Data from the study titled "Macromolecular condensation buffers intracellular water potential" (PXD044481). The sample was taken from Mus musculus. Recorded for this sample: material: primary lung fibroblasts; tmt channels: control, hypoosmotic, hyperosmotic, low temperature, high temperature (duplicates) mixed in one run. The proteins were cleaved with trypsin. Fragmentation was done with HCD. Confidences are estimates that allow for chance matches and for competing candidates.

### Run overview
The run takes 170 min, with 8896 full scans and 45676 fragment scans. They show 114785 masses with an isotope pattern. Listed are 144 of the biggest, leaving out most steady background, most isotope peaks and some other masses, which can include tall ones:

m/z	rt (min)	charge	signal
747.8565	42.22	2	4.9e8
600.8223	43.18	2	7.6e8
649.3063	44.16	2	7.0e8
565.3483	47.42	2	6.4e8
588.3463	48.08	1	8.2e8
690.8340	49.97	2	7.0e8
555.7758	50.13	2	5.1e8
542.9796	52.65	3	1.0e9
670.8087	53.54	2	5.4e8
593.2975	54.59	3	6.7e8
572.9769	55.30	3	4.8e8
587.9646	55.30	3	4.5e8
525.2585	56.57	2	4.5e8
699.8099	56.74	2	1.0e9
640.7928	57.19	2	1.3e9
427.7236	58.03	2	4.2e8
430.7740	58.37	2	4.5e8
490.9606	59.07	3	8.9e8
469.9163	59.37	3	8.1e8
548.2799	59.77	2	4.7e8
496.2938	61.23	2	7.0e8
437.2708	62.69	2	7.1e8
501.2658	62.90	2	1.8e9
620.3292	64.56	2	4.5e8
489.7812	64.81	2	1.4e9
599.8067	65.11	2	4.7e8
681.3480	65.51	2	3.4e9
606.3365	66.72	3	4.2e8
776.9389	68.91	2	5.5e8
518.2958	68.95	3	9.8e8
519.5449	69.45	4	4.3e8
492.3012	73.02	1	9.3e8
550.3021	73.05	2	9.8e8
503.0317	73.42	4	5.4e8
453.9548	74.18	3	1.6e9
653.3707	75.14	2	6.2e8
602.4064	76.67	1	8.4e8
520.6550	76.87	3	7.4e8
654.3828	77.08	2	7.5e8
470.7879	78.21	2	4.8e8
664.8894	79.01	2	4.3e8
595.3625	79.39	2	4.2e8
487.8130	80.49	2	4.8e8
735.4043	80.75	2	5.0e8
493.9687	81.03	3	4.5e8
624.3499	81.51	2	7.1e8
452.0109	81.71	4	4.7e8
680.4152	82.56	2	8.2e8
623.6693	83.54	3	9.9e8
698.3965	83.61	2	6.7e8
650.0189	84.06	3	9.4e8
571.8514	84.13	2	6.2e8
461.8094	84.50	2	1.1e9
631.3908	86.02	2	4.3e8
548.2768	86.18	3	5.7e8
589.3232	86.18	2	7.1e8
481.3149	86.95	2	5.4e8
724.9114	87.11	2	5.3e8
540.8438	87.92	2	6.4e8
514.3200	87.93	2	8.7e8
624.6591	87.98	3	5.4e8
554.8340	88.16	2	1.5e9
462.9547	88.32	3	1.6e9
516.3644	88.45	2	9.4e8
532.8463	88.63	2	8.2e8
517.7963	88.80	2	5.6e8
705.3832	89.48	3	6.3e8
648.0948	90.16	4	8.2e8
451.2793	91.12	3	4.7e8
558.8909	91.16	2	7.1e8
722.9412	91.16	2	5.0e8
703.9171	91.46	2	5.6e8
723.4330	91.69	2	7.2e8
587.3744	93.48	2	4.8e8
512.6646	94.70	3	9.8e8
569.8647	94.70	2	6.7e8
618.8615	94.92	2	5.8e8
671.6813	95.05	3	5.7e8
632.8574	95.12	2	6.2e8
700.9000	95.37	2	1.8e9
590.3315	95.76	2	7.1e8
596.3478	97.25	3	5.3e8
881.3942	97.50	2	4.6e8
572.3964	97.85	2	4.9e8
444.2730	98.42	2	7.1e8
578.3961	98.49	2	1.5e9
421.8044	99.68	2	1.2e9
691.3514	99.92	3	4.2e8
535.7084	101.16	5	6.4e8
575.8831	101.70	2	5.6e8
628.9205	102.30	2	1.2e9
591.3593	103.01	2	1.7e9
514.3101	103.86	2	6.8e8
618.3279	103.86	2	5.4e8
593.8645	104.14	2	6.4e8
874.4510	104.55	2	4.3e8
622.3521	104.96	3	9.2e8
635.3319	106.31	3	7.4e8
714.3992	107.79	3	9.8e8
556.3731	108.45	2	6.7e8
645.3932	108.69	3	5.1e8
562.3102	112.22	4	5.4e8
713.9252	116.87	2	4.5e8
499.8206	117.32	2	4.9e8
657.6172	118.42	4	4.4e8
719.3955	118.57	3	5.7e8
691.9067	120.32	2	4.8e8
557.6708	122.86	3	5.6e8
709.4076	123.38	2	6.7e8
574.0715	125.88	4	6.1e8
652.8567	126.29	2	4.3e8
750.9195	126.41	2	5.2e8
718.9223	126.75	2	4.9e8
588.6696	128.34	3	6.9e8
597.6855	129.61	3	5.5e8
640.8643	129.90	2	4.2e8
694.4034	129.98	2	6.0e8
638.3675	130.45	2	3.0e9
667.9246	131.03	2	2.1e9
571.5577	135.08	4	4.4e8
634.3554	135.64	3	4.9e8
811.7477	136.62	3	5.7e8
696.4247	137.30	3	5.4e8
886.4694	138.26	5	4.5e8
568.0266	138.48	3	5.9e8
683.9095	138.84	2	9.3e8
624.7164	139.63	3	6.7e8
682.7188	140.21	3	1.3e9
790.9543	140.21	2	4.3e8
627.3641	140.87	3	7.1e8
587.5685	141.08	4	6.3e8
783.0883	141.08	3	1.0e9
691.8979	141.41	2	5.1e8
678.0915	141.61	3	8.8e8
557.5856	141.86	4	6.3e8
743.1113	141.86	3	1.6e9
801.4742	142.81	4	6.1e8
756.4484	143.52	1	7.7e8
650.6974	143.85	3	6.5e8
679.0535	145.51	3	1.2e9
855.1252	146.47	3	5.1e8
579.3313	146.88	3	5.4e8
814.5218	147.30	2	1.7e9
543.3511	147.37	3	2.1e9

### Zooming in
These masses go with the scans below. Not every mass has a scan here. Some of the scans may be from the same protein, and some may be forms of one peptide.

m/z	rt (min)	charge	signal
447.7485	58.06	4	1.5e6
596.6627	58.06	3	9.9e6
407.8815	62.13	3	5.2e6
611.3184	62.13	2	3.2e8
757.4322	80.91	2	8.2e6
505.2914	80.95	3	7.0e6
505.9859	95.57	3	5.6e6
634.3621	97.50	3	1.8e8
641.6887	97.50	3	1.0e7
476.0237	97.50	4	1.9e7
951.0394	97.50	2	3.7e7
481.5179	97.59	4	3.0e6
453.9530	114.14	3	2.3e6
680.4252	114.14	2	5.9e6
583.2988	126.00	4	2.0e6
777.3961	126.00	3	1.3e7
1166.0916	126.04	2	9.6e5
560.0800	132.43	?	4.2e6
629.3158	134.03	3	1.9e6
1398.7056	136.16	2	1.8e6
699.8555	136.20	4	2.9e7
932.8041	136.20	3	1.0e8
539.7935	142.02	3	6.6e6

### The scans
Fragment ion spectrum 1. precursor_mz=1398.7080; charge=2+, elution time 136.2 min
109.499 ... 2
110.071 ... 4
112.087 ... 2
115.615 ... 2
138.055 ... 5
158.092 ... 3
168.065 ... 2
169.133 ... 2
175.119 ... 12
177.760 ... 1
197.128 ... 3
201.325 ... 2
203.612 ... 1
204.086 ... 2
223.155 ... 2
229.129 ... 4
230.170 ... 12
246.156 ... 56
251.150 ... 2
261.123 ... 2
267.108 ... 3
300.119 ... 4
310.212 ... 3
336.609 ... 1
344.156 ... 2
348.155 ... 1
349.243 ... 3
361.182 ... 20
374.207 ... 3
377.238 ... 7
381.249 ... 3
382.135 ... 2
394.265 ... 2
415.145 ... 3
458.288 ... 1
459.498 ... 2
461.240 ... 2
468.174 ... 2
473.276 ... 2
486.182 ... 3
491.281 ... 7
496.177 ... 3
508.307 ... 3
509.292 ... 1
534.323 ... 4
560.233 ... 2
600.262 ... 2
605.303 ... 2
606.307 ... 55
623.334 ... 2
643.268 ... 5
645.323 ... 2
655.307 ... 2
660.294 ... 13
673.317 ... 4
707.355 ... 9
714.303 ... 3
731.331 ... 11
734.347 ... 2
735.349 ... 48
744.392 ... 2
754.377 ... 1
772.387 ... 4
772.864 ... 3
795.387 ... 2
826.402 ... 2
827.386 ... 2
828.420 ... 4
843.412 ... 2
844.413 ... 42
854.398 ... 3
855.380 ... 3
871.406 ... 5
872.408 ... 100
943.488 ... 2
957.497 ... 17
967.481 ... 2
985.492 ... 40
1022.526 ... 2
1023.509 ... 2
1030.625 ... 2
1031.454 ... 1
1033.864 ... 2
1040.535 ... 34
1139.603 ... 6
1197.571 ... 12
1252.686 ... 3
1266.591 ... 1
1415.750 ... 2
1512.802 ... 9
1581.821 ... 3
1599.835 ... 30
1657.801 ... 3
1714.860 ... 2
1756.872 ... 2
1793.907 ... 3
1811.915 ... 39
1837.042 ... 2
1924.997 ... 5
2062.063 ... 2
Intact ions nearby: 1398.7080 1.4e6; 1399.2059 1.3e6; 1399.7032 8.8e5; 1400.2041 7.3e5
Proposed sequence: [TMT6plex]-FNDEHIPDSPYLVPVIAPSDDAR 99%
Source protein: Filamin-B (Flnb, Q80X90)
Annotation:
mz,ion
110.07,imm H
112.09,imm R-NH3
158.09,y1-NH3
169.13,internal-VP-CO
175.12,y1
197.13,internal-VP
223.16,internal-HI-CO
229.13,y2-NH3
230.17,whole tag
246.16,y2
251.15,internal-HI
261.12,internal-PY
267.11,internal-EH
300.12,internal-PDS
310.21,internal-LVP
344.16,y3-NH3
348.16,internal-SPY
349.24,a1
361.18,y3
374.21,internal-PYL
377.24,b1
381.25,internal-PVIA
382.14,internal-DEH
415.15,internal-PSDD
461.24,internal-SPYL
473.28,internal-PYLV
486.18,internal-PSDDA
491.28,b2
496.18,internal-NDEH
560.23,internal-PDSPY
606.31,b3
643.27,y6-NH3
660.29,y6
673.32,internal-PDSPYL
707.36,a4
714.30,y7-NH3
731.33,y7
735.35,b4
772.86,b11^2
826.40,y8-H2O
827.39,y8-NH3
844.41,y8
854.40,b5-H2O
855.38,b5-NH3
872.41,b5
943.49,y9
957.50,a6
967.48,b6-H2O
985.49,b6
1022.53,y10-H2O
1023.51,y10-NH3
1040.54,y10
1139.60,y11
1197.57,b8
1252.69,y12
1266.59,b9-H2O
1415.75,y13
1512.80,y14
1581.82,y15-H2O
1599.84,y15
1657.80,b12
1714.86,y16
1756.87,b13
1793.91,y17-H2O
1811.92,y17
1925.00,y18
2062.06,y19

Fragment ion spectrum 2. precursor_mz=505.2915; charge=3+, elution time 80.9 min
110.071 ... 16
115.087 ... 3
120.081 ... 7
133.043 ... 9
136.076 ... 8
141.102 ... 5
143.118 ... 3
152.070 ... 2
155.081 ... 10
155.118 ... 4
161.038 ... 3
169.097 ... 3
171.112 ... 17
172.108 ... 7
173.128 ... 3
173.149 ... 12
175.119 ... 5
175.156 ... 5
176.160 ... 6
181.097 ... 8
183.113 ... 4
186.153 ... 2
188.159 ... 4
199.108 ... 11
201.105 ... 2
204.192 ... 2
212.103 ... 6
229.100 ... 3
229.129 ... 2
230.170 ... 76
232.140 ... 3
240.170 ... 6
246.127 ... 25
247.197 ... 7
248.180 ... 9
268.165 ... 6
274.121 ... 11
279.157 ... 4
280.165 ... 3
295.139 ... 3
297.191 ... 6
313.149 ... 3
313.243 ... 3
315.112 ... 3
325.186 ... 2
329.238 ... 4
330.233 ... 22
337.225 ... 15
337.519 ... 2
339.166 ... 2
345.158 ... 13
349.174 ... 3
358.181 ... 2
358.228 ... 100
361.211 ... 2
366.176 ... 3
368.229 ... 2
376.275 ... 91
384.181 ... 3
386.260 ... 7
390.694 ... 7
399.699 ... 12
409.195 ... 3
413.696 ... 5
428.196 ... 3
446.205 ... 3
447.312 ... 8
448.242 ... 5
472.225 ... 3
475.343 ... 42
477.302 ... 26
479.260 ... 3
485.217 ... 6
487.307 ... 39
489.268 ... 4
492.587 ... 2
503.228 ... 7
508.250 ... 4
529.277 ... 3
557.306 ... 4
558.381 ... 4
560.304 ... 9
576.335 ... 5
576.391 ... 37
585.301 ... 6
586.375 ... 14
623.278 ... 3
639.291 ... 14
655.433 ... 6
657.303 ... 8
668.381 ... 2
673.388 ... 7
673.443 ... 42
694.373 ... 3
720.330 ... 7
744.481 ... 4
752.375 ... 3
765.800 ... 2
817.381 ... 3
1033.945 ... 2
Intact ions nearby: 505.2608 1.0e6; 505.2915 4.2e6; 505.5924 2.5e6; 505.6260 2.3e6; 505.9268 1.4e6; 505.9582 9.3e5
Proposed sequence: C[Carbamidomethyl]LATGPGIAPTVK[TMT6plex] 99%
Source protein: Filamin-B (Flnb, Q80X90)
Annotation:
mz,ion
133.04,a1
212.10,internal-GPG
230.17,whole tag
246.13,a2
268.17,internal-PGI
274.12,b2
313.15,internal-TGPG
325.19,internal-GPGI
337.23,y4^2
345.16,b3
376.28,y1
428.20,b4-H2O
446.21,b4
475.34,y2
485.22,b5-H2O
503.23,b5
558.38,y3-H2O
576.39,y3
639.29,b7-H2O
655.43,y4-H2O
657.30,b7
673.44,y4
744.48,y5
752.38,b8-H2O

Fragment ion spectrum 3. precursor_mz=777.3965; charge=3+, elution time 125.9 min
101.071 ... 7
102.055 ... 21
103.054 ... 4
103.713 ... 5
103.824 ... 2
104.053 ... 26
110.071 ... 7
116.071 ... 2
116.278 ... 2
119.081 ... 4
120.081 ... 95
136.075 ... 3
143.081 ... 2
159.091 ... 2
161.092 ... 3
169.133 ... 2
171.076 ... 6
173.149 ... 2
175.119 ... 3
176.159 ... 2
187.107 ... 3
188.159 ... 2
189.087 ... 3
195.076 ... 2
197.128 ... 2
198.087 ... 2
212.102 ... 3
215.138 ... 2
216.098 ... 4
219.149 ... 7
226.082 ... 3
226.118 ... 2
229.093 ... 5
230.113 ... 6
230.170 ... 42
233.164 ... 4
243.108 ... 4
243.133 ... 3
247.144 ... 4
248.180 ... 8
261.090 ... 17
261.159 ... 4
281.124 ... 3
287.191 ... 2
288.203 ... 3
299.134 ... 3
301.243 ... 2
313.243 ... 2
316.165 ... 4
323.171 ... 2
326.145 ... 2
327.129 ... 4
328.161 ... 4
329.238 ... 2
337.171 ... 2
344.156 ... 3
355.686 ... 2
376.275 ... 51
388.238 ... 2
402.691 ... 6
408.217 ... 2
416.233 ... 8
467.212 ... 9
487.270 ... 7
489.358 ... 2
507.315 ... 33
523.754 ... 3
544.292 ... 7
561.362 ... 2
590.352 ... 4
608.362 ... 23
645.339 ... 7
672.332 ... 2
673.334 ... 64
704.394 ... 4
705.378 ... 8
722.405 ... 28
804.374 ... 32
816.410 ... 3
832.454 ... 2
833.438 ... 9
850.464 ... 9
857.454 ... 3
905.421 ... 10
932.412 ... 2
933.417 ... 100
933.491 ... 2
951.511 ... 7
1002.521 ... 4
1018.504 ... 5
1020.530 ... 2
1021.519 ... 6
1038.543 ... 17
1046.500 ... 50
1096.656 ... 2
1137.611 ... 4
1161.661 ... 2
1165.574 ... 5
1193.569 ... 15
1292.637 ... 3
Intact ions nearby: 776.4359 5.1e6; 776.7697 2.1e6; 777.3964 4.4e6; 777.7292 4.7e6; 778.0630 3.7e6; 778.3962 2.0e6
Proposed sequence: [TMT6plex]-GEAGEMELFVSTQNTMK[TMT6plex] 99%
Source protein: Xanthine dehydrogenase/oxidase (Xdh, Q00519)
Annotation:
mz,ion
101.07,imm Q
102.06,imm E
104.05,imm M
120.08,imm F
161.09,internal-ST-CO
171.08,internal-ST-H2O
187.11,internal-VS
189.09,internal-ST
198.09,internal-NT-H2O
212.10,internal-TQ-H2O
215.14,internal-EL-CO
216.10,internal-NT
219.15,internal-FV-CO
230.11,internal-TQ
230.17,whole tag
233.16,internal-LF-CO
243.11,internal-QN
243.13,internal-EL
247.14,internal-FV
261.09,internal-EM
261.16,internal-LF
287.19,b1
326.15,internal-TQN-H2O
344.16,internal-TQN
376.28,y1
388.24,a2
416.23,b2
487.27,b3
507.32,y2
544.29,b4
590.35,y3-H2O
608.36,y3
645.34,a5
673.33,b5
704.39,y4-H2O
705.38,y4-NH3
722.41,y4
804.37,b6
832.45,y5-H2O
833.44,y5-NH3
850.46,y5
905.42,a7
933.42,b7
951.51,y6
1018.50,a8
1020.53,y7-H2O
1021.52,y7-NH3
1038.54,y7
1046.50,b8
1137.61,y8
1165.57,a9
1193.57,b9
1292.64,b10

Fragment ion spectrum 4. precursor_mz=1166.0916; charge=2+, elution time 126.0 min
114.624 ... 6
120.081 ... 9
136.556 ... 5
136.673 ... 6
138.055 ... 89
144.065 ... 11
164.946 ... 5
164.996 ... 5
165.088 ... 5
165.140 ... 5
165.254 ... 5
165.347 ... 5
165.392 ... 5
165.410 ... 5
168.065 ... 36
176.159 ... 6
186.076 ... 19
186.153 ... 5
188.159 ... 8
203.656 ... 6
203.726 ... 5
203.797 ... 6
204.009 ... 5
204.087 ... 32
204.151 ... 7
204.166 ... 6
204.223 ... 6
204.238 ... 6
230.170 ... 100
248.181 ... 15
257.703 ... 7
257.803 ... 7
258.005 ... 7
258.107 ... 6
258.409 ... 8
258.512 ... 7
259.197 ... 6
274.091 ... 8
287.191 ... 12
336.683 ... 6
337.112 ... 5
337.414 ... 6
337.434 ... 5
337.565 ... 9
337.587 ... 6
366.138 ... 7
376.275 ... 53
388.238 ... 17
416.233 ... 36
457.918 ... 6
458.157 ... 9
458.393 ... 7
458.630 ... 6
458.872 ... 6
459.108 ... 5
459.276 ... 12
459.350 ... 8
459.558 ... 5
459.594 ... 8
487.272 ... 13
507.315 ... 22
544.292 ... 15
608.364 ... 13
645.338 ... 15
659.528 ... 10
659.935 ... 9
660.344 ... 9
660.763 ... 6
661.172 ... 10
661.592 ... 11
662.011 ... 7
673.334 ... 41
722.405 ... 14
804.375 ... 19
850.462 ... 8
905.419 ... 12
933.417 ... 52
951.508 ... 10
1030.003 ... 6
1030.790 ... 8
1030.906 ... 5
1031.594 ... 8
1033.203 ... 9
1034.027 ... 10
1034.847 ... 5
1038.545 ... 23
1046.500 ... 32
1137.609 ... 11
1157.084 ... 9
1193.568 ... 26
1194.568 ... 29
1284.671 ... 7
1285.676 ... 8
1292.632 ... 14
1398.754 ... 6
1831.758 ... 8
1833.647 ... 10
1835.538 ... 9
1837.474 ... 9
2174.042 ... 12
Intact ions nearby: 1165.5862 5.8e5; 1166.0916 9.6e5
Proposed sequence: [TMT6plex]-GEAGEMELFVSTQNTMK[TMT6plex] with an M+1 precursor 99%
Source protein: Xanthine dehydrogenase/oxidase (Xdh, Q00519)
Annotation:
mz,ion
120.08,imm F
230.17,whole tag
258.11,internal-EAG
259.20,a1
287.19,b1
376.28,y1
388.24,a2
416.23,b2
459.28,a3
487.27,b3
507.32,y2
544.29,b4
608.36,y3
645.34,a5
673.33,b5
722.41,y4
804.38,b6
850.46,y5
905.42,a7
933.42,b7
951.51,y6
1038.55,y7
1046.50,b8
1137.61,y8
1157.08,precursor-NH3^2
1193.57,b9
1194.57,b9+i
1284.67,y9
1285.68,y9+i
1292.63,b10

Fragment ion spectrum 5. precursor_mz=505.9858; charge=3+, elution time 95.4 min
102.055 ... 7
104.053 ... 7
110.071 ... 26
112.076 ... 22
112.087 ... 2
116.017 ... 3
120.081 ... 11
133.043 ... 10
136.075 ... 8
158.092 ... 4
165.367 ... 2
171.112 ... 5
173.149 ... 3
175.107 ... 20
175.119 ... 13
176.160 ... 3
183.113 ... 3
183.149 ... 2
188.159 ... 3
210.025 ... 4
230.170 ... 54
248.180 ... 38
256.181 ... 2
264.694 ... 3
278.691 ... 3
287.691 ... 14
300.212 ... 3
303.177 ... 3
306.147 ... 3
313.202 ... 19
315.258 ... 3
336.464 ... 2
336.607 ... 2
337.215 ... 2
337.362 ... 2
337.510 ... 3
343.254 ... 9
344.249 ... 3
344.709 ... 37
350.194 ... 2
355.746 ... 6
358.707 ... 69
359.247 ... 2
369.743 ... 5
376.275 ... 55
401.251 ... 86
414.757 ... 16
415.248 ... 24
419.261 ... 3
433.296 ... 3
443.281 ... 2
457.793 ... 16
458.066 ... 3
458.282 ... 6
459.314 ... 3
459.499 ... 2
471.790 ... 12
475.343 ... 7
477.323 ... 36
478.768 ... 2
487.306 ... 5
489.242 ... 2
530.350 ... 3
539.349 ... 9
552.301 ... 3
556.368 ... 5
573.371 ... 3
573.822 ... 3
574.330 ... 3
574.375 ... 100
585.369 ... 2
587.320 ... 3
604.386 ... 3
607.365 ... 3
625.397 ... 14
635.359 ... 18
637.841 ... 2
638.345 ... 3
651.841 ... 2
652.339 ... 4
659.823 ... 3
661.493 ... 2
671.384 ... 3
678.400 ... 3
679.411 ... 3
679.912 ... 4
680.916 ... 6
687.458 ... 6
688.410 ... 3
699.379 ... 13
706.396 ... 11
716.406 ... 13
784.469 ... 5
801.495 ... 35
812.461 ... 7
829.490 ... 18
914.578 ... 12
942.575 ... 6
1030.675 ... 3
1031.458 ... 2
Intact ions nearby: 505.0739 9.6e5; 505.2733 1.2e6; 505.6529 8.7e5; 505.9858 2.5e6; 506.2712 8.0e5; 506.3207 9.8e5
Proposed sequence: [TMT6plex]-RGLC[Carbamidomethyl]IIPTK[TMT6plex] 99%
Source protein: Xanthine dehydrogenase/oxidase (Xdh, Q00519)
Annotation:
mz,ion
112.09,imm R-NH3
133.04,imm C(cam)
230.17,whole tag
278.69,b3^2
287.69,y3^2
350.19,b4-NH3^2
358.71,b4^2
359.25,y1-NH3
376.28,y1
415.25,b5^2
459.31,y2-H2O
471.79,b6^2
477.32,y2
539.35,b3-NH3
556.37,y3-H2O
574.38,y3
687.46,y4
688.41,a4
699.38,b4-NH3
716.41,b4
801.50,a5
812.46,b5-NH3
829.49,b5
914.58,a6
942.58,b6

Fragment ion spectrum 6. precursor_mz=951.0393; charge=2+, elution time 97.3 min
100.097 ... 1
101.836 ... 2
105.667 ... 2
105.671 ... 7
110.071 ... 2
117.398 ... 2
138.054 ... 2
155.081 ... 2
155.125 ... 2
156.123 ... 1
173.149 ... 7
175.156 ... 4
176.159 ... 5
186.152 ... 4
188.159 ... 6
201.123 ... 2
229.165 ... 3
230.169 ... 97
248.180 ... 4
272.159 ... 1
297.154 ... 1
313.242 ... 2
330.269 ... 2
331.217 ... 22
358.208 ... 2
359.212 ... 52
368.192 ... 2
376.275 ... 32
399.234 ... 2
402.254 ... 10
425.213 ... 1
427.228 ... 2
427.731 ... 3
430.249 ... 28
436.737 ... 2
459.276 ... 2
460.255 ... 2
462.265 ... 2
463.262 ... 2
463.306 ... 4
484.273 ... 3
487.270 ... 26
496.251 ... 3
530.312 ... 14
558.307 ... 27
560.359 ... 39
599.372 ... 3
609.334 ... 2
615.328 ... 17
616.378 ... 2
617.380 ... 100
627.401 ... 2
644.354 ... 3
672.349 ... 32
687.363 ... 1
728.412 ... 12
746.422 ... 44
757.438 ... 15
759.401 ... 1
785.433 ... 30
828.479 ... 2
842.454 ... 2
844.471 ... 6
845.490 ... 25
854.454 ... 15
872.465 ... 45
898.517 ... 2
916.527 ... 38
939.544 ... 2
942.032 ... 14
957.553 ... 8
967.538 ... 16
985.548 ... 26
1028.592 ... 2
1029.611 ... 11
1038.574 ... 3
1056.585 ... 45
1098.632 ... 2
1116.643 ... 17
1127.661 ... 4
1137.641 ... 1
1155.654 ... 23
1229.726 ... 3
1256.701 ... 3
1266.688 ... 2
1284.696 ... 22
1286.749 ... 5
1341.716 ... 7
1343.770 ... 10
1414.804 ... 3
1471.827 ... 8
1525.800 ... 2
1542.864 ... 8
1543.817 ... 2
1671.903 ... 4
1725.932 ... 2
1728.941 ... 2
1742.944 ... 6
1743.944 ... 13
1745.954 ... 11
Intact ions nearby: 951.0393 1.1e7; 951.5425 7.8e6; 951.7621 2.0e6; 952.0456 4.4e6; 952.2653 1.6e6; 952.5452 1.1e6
Proposed sequence: [TMT6plex]-EAGAGGLSIAVEGPSK[TMT6plex] 99%
Source protein: Filamin-B (Flnb, Q80X90) (or a close relative)
Annotation:
mz,ion
155.08,internal-GP
201.12,internal-LS
230.17,whole tag
272.16,internal-SIA
331.22,a1
359.21,b1
376.28,y1
402.25,a2
430.25,b2
459.28,a3
463.31,y2
487.27,b3
530.31,a4
558.31,b4
560.36,y3
599.37,y4-H2O
615.33,b5
617.38,y4
644.35,a6
672.35,b6
728.41,y5-H2O
746.42,y5
757.44,a7
785.43,b7
844.47,a8
845.49,y6
854.45,b8-H2O
872.47,b8
898.52,y7-H2O
916.53,y7
942.03,precursor-H2O^2
957.55,a9
967.54,b9-H2O
985.55,b9
1028.59,a10
1029.61,y8
1038.57,b10-H2O
1056.59,b10
1098.63,y9-H2O
1116.64,y9
1127.66,a11
1137.64,b11-H2O
1155.65,b11
1229.73,y10
1256.70,a12
1266.69,b12-H2O
1284.70,b12
1286.75,y11
1341.72,b13
1343.77,y12
1414.80,y13
1471.83,y14
1525.80,b15
1542.86,y15

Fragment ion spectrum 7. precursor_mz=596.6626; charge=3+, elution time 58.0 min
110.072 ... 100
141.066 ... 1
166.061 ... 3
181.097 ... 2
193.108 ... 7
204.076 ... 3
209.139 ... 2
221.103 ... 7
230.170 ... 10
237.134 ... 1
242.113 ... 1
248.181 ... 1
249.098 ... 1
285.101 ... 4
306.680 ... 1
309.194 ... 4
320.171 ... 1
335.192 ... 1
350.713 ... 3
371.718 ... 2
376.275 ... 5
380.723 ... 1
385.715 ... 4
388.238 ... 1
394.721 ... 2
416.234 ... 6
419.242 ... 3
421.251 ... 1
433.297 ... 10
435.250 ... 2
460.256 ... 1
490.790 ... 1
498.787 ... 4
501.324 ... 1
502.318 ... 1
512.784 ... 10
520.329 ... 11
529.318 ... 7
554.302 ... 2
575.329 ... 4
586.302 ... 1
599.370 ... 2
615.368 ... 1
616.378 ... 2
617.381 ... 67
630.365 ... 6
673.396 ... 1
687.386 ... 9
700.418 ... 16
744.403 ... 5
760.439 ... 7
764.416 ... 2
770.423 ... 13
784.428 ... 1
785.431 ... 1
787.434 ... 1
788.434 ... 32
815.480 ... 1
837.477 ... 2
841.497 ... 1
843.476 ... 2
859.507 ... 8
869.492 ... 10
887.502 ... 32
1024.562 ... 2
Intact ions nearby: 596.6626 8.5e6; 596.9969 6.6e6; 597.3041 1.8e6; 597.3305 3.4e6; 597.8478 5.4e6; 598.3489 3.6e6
Proposed sequence: [TMT6plex]-GEITGTVHM[Oxidation]PSGK[TMT6plex] 99%
Source protein: Filamin-B (Flnb, Q80X90)
Annotation:
mz,ion
110.07,imm H
209.14,internal-VH-CO
230.17,whole tag
237.13,internal-VH
242.11,internal-PSG
285.10,internal-HM[Oxidation]
309.19,y4^2
376.28,y1
388.24,a2
416.23,b2
433.30,y2
501.32,a3
502.32,y3-H2O
512.78,b8^2
520.33,y3
529.32,b3
575.33,precursor-CH4SO^3
586.30,b9^2
599.37,y4-H2O
617.38,y4
630.37,b4
687.39,b5
700.42,y5-CH4SO
760.44,a6
764.42,y5
770.42,b6-H2O
788.43,b6
837.48,y6-CH4SO
859.51,a7
869.49,b7-H2O
887.50,b7
1024.56,b8

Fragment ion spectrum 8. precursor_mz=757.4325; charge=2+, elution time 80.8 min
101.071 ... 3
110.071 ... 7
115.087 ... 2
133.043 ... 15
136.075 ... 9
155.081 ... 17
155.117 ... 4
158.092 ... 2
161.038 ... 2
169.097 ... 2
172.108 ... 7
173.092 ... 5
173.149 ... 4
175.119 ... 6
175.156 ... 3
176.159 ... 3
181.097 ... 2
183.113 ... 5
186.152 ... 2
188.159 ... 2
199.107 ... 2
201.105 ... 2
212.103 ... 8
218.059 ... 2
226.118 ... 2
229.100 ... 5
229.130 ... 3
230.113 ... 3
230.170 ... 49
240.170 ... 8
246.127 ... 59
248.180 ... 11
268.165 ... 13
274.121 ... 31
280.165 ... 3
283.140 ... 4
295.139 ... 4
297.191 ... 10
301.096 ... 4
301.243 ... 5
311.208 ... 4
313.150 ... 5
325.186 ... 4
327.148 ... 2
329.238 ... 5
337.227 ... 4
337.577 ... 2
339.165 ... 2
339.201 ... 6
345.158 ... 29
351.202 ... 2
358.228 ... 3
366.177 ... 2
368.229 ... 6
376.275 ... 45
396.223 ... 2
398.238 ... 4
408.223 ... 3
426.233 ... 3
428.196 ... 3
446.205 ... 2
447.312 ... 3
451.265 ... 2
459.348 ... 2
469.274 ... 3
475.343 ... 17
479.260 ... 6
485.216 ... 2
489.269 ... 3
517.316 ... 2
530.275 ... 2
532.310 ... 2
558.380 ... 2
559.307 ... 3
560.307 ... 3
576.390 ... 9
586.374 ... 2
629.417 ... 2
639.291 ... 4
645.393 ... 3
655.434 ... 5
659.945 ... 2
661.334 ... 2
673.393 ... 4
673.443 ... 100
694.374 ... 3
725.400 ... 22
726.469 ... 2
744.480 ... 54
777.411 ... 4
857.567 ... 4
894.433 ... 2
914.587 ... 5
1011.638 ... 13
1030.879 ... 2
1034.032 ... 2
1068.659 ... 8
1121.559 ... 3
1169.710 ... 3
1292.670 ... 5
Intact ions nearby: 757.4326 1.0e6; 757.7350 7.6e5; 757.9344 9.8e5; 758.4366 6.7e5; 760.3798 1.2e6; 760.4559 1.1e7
The same neutral mass as scan 2, at another charge and at about the same time. Recurring here: scan 2's b2, b3, b4, y1, y2, y3, y4 and y5.
Proposed sequence: C[Carbamidomethyl]LATGPGIAPTVK[TMT6plex] 99%
Source protein: Filamin-B (Flnb, Q80X90)
Annotation:
mz,ion
133.04,a1
155.08,internal-GP
169.10,internal-AP
173.09,internal-AT
181.10,internal-PT-H2O
199.11,internal-PT
212.10,internal-GPG
230.11,internal-ATG
230.17,whole tag
246.13,a2
268.17,internal-PGI
274.12,b2
313.15,internal-TGPG
325.19,internal-GPGI
327.15,b3-H2O
339.20,internal-PGIA
345.16,b3
376.28,y1
428.20,b4-H2O
446.21,b4
475.34,y2
485.22,b5-H2O
558.38,y3-H2O
576.39,y3
639.29,b7-H2O
655.43,y4-H2O
673.44,y4
726.47,y5-H2O
744.48,y5
857.57,y6
914.59,y7
1011.64,y8
1068.66,y9
1169.71,y10

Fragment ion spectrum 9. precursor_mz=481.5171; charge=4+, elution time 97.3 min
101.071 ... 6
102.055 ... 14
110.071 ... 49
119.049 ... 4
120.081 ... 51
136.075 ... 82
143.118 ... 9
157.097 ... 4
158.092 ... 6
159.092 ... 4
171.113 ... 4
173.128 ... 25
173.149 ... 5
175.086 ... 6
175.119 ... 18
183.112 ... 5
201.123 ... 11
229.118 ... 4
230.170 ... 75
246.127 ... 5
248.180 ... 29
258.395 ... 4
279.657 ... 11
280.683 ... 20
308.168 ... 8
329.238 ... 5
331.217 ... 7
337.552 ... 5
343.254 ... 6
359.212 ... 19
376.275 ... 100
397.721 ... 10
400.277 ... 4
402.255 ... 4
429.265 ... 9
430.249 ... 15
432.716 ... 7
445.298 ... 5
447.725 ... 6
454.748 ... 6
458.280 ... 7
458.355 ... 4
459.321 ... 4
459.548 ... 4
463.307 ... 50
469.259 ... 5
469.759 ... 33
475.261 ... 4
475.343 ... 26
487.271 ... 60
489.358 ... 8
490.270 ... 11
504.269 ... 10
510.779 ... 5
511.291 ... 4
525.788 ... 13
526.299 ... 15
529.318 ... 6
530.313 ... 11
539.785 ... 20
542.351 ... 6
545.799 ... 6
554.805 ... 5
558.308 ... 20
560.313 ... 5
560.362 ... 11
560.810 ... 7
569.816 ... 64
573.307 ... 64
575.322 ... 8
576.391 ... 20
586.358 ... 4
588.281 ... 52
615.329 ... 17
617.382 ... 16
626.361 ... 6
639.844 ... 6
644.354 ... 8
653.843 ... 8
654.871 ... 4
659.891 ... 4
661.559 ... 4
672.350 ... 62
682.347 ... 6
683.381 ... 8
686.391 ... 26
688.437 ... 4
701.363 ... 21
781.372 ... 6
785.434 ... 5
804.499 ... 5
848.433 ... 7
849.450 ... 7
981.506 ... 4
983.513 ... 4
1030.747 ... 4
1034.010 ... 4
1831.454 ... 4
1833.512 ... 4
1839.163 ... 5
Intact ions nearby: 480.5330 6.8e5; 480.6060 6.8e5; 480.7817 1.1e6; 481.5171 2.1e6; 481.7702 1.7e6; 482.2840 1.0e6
Against scan 6, this peptide measures about 21.98 Da heavier. Shared peaks include scan 6's b4, b5, b6, b7, y1, y2, y3 and y4.
Proposed sequence: [TMT6plex]-EAGAGGLSIAVEGPSK[TMT6plex] and a sodium ion in place of a proton (+21.982 Da), position not fixed by the fragments 90%
Source protein: Filamin-B (Flnb, Q80X90) (or a close relative)
Annotation:
mz,ion
102.06,imm E
230.17,whole tag
280.68,y3^2
331.22,a1
359.21,b1
376.28,y1
402.26,a2
430.25,b2
445.30,y2-H2O
463.31,y2
469.26,b3-H2O
469.76,y7^2
487.27,b3
526.30,y8^2
530.31,a4
542.35,y3-H2O
558.31,b4
560.36,y3
560.81,y9-H2O^2
569.82,y9^2
615.33,b5
617.38,y4
626.36,y10^2
644.35,a6
654.87,y11^2
672.35,b6
683.38,y12^2
785.43,b7

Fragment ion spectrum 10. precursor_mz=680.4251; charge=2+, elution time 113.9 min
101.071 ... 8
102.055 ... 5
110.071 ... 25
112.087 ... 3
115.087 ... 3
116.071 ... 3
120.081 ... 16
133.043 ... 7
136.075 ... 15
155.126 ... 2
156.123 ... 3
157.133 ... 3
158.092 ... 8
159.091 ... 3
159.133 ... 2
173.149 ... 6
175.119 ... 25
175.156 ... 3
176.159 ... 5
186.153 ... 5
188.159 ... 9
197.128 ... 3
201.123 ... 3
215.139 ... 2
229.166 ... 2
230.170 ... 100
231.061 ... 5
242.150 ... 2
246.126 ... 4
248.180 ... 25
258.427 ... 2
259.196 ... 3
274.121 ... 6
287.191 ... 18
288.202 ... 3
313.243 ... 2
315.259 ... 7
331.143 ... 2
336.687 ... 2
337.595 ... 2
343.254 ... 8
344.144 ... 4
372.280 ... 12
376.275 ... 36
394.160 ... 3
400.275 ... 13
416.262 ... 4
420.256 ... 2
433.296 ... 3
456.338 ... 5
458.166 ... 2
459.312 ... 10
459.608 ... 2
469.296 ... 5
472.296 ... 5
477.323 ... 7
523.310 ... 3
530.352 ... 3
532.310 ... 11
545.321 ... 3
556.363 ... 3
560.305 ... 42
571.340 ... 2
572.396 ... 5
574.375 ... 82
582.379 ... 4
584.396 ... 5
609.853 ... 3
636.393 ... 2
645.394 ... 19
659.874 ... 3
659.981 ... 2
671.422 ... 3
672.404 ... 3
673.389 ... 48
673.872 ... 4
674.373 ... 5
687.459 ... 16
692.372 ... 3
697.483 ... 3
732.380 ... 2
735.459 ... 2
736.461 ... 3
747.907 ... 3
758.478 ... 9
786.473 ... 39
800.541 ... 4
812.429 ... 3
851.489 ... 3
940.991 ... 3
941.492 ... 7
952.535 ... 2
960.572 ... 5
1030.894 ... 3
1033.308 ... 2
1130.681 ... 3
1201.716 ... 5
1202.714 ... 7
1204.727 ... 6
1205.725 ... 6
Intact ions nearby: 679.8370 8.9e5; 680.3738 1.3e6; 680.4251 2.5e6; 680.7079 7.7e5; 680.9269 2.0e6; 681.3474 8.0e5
Relative to scan 5, the neutral mass is about 156.10 Da lighter. The peaks in common include scan 5's y1, y2, y3 and y4. Shifted by that mass: scan 5's b4 to 560.31 (b3 here), b5 to 673.39 (b4 here), b6 to 786.47 (b5 here).
Proposed sequence: [TMT6plex]-GLC[Carbamidomethyl]IIPTK[TMT6plex] 99%
Source protein: Xanthine dehydrogenase/oxidase (Xdh, Q00519)
Annotation:
mz,ion
133.04,imm C(cam)
230.17,whole tag
246.13,internal-LC[Carbamidomethyl]-CO
259.20,a1
274.12,internal-LC[Carbamidomethyl]
287.19,b1
372.28,a2
376.28,y1
400.28,b2
459.31,y2-H2O
477.32,y2
532.31,a3
556.36,y3-H2O
560.31,b3
574.38,y3
645.39,a4
671.42,precursor-H2O^2
673.39,b4
687.46,y4
758.48,a5
786.47,b5
800.54,y5
960.57,y6

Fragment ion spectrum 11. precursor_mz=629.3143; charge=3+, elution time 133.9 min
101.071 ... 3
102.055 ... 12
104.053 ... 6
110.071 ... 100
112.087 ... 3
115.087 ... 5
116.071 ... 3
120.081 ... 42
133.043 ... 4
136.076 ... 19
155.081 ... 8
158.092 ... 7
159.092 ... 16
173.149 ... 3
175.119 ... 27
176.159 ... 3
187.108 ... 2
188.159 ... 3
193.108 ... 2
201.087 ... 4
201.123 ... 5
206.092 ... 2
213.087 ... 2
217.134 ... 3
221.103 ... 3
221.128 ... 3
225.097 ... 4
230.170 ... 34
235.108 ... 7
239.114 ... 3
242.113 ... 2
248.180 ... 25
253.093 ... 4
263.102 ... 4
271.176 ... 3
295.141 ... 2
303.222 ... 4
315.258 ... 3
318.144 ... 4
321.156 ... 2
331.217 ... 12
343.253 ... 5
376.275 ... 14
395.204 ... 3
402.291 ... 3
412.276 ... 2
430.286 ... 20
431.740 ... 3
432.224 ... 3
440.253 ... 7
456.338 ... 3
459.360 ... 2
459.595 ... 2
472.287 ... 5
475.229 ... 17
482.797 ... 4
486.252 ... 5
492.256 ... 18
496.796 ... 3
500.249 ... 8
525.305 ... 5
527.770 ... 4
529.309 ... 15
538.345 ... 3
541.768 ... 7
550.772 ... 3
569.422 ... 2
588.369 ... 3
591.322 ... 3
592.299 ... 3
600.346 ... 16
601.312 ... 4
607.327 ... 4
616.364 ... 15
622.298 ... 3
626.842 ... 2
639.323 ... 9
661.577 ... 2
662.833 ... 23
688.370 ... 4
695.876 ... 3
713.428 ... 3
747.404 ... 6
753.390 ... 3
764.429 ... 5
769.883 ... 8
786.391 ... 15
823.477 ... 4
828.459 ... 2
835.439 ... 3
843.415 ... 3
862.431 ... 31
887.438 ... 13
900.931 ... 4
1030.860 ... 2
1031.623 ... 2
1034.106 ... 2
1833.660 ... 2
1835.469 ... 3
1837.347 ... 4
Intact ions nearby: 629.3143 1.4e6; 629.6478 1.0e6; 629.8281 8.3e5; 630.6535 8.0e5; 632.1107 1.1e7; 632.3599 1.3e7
Proposed sequence: [TMT6plex]-TVWMDHTFFPGYR 99%
Source protein: Xanthine dehydrogenase/oxidase (Xdh, Q00519)
Annotation:
mz,ion
104.05,imm M
110.07,imm H
112.09,imm R-NH3
120.08,imm F
136.08,imm Y
155.08,internal-PG
158.09,y1-NH3
159.09,imm W
175.12,y1
221.10,internal-HT-H2O
225.10,internal-DH-CO
230.17,whole tag
239.11,internal-HT
253.09,internal-DH
295.14,internal-FF
303.22,a1
318.14,internal-PGY
321.16,y2-NH3
331.22,b1
395.20,y3
402.29,a2
412.28,b2-H2O
430.29,b2
475.23,y4-NH3
492.26,y4
500.25,b6^2
541.77,b7-H2O^2
550.77,b7^2
588.37,a3
616.36,b3
622.30,y5-NH3
639.32,y5
747.40,b4
786.39,y6
862.43,b5
887.44,y7

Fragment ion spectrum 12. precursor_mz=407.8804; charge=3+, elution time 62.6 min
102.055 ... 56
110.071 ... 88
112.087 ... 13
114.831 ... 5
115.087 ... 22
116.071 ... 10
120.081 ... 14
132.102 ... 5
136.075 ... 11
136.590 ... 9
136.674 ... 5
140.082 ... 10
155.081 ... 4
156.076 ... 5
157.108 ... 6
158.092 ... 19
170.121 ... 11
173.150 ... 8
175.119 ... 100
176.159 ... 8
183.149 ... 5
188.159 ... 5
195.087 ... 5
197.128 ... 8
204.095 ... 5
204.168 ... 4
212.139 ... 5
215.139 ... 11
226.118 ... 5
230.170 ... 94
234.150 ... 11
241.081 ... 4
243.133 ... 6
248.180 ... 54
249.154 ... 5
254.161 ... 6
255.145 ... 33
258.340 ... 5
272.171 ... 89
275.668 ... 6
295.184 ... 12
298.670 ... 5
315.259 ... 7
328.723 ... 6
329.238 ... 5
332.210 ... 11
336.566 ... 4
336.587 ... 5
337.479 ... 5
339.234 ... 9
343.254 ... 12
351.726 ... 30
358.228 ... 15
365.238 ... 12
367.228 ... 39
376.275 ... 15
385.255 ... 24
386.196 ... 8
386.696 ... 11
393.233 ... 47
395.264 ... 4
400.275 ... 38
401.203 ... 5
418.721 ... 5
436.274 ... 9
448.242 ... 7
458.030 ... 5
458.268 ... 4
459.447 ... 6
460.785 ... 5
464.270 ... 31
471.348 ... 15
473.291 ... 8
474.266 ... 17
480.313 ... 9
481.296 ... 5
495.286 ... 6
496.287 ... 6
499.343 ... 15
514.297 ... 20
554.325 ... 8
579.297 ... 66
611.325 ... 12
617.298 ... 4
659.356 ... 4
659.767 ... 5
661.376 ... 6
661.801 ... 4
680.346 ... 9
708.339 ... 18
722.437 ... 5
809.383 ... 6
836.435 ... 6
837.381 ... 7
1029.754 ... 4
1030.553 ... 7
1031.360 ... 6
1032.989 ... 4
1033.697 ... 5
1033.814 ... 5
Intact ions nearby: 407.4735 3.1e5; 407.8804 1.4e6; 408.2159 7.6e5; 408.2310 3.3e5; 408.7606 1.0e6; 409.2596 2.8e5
Proposed sequence: [TMT6plex]-YADEEIPR 99%
Source protein: Filamin-B (Flnb, Q80X90)
Annotation:
mz,ion
102.06,imm E
112.09,imm R-NH3
136.08,imm Y
136.59,y2^2
157.11,y1-H2O
158.09,y1-NH3
175.12,y1
230.17,whole tag
254.16,y2-H2O
255.15,y2-NH3
272.17,y2
365.24,a1
385.26,y3
393.23,b1
436.27,a2
464.27,b2
496.29,y4-H2O
514.30,y4
579.30,b3
680.35,a4
708.34,b4
809.38,a5
837.38,b5
Looks chimeric with: [TMT6plex]-HILEAPQHGLER, charge 4, m/z 407.98; its peaks: y4 474.27, b2 480.31, y5 611.33, b4 722.44, y7 836.44

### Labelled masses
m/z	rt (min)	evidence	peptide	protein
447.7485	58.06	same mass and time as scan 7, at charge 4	[TMT6plex]-GEITGTVHM[Oxidation]PSGK[TMT6plex]	Flnb
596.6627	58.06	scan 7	[TMT6plex]-GEITGTVHM[Oxidation]PSGK[TMT6plex]	Flnb
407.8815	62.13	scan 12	[TMT6plex]-YADEEIPR	Flnb
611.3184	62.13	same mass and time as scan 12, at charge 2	[TMT6plex]-YADEEIPR	Flnb
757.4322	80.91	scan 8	C[Carbamidomethyl]LATGPGIAPTVK[TMT6plex]	Flnb
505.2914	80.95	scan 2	C[Carbamidomethyl]LATGPGIAPTVK[TMT6plex]	Flnb
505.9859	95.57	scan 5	[TMT6plex]-RGLC[Carbamidomethyl]IIPTK[TMT6plex]	Xdh
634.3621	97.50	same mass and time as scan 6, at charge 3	[TMT6plex]-EAGAGGLSIAVEGPSK[TMT6plex]	Flnb (or a close relative)
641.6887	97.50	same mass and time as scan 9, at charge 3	[TMT6plex]-EAGAGGLSIAVEGPSK[TMT6plex], carrying a sodium ion in place of a proton (+21.982 Da) at an undetermined site	Flnb (or a close relative)
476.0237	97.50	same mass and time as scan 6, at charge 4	[TMT6plex]-EAGAGGLSIAVEGPSK[TMT6plex]	Flnb (or a close relative)
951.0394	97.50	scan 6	[TMT6plex]-EAGAGGLSIAVEGPSK[TMT6plex]	Flnb (or a close relative)
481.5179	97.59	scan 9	[TMT6plex]-EAGAGGLSIAVEGPSK[TMT6plex] with a sodium ion in place of a proton (+21.982 Da); the site is not settled	Flnb (or a close relative)
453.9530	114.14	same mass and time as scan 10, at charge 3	[TMT6plex]-GLC[Carbamidomethyl]IIPTK[TMT6plex]	Xdh
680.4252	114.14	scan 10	[TMT6plex]-GLC[Carbamidomethyl]IIPTK[TMT6plex]	Xdh
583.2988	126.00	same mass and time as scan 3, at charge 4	[TMT6plex]-GEAGEMELFVSTQNTMK[TMT6plex]	Xdh
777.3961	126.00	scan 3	[TMT6plex]-GEAGEMELFVSTQNTMK[TMT6plex]	Xdh
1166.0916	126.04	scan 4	[TMT6plex]-GEAGEMELFVSTQNTMK[TMT6plex] with an M+1 precursor	Xdh
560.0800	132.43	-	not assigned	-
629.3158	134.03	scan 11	[TMT6plex]-TVWMDHTFFPGYR	Xdh
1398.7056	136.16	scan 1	[TMT6plex]-FNDEHIPDSPYLVPVIAPSDDAR	Flnb
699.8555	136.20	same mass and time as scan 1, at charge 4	[TMT6plex]-FNDEHIPDSPYLVPVIAPSDDAR	Flnb
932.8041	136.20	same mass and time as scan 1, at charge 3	[TMT6plex]-FNDEHIPDSPYLVPVIAPSDDAR	Flnb
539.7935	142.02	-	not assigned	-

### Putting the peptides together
- Scans 1, 2, 6, 7, 8, 9 and 12: 5 peptides of Filamin-B (Flnb, Q80X90). These scans cover residues 1497-1504, 1617-1629, 1758-1770, 2220-2235 and 2266-2288 of its 2602 residues. 1 of the peptides could also come from a close relative.
- Scans 3, 4, 5, 10 and 11: 4 peptides of Xanthine dehydrogenase/oxidase (Xdh, Q00519). These scans cover residues 384-396, 758-774 and 999-1007 of its 1335 residues.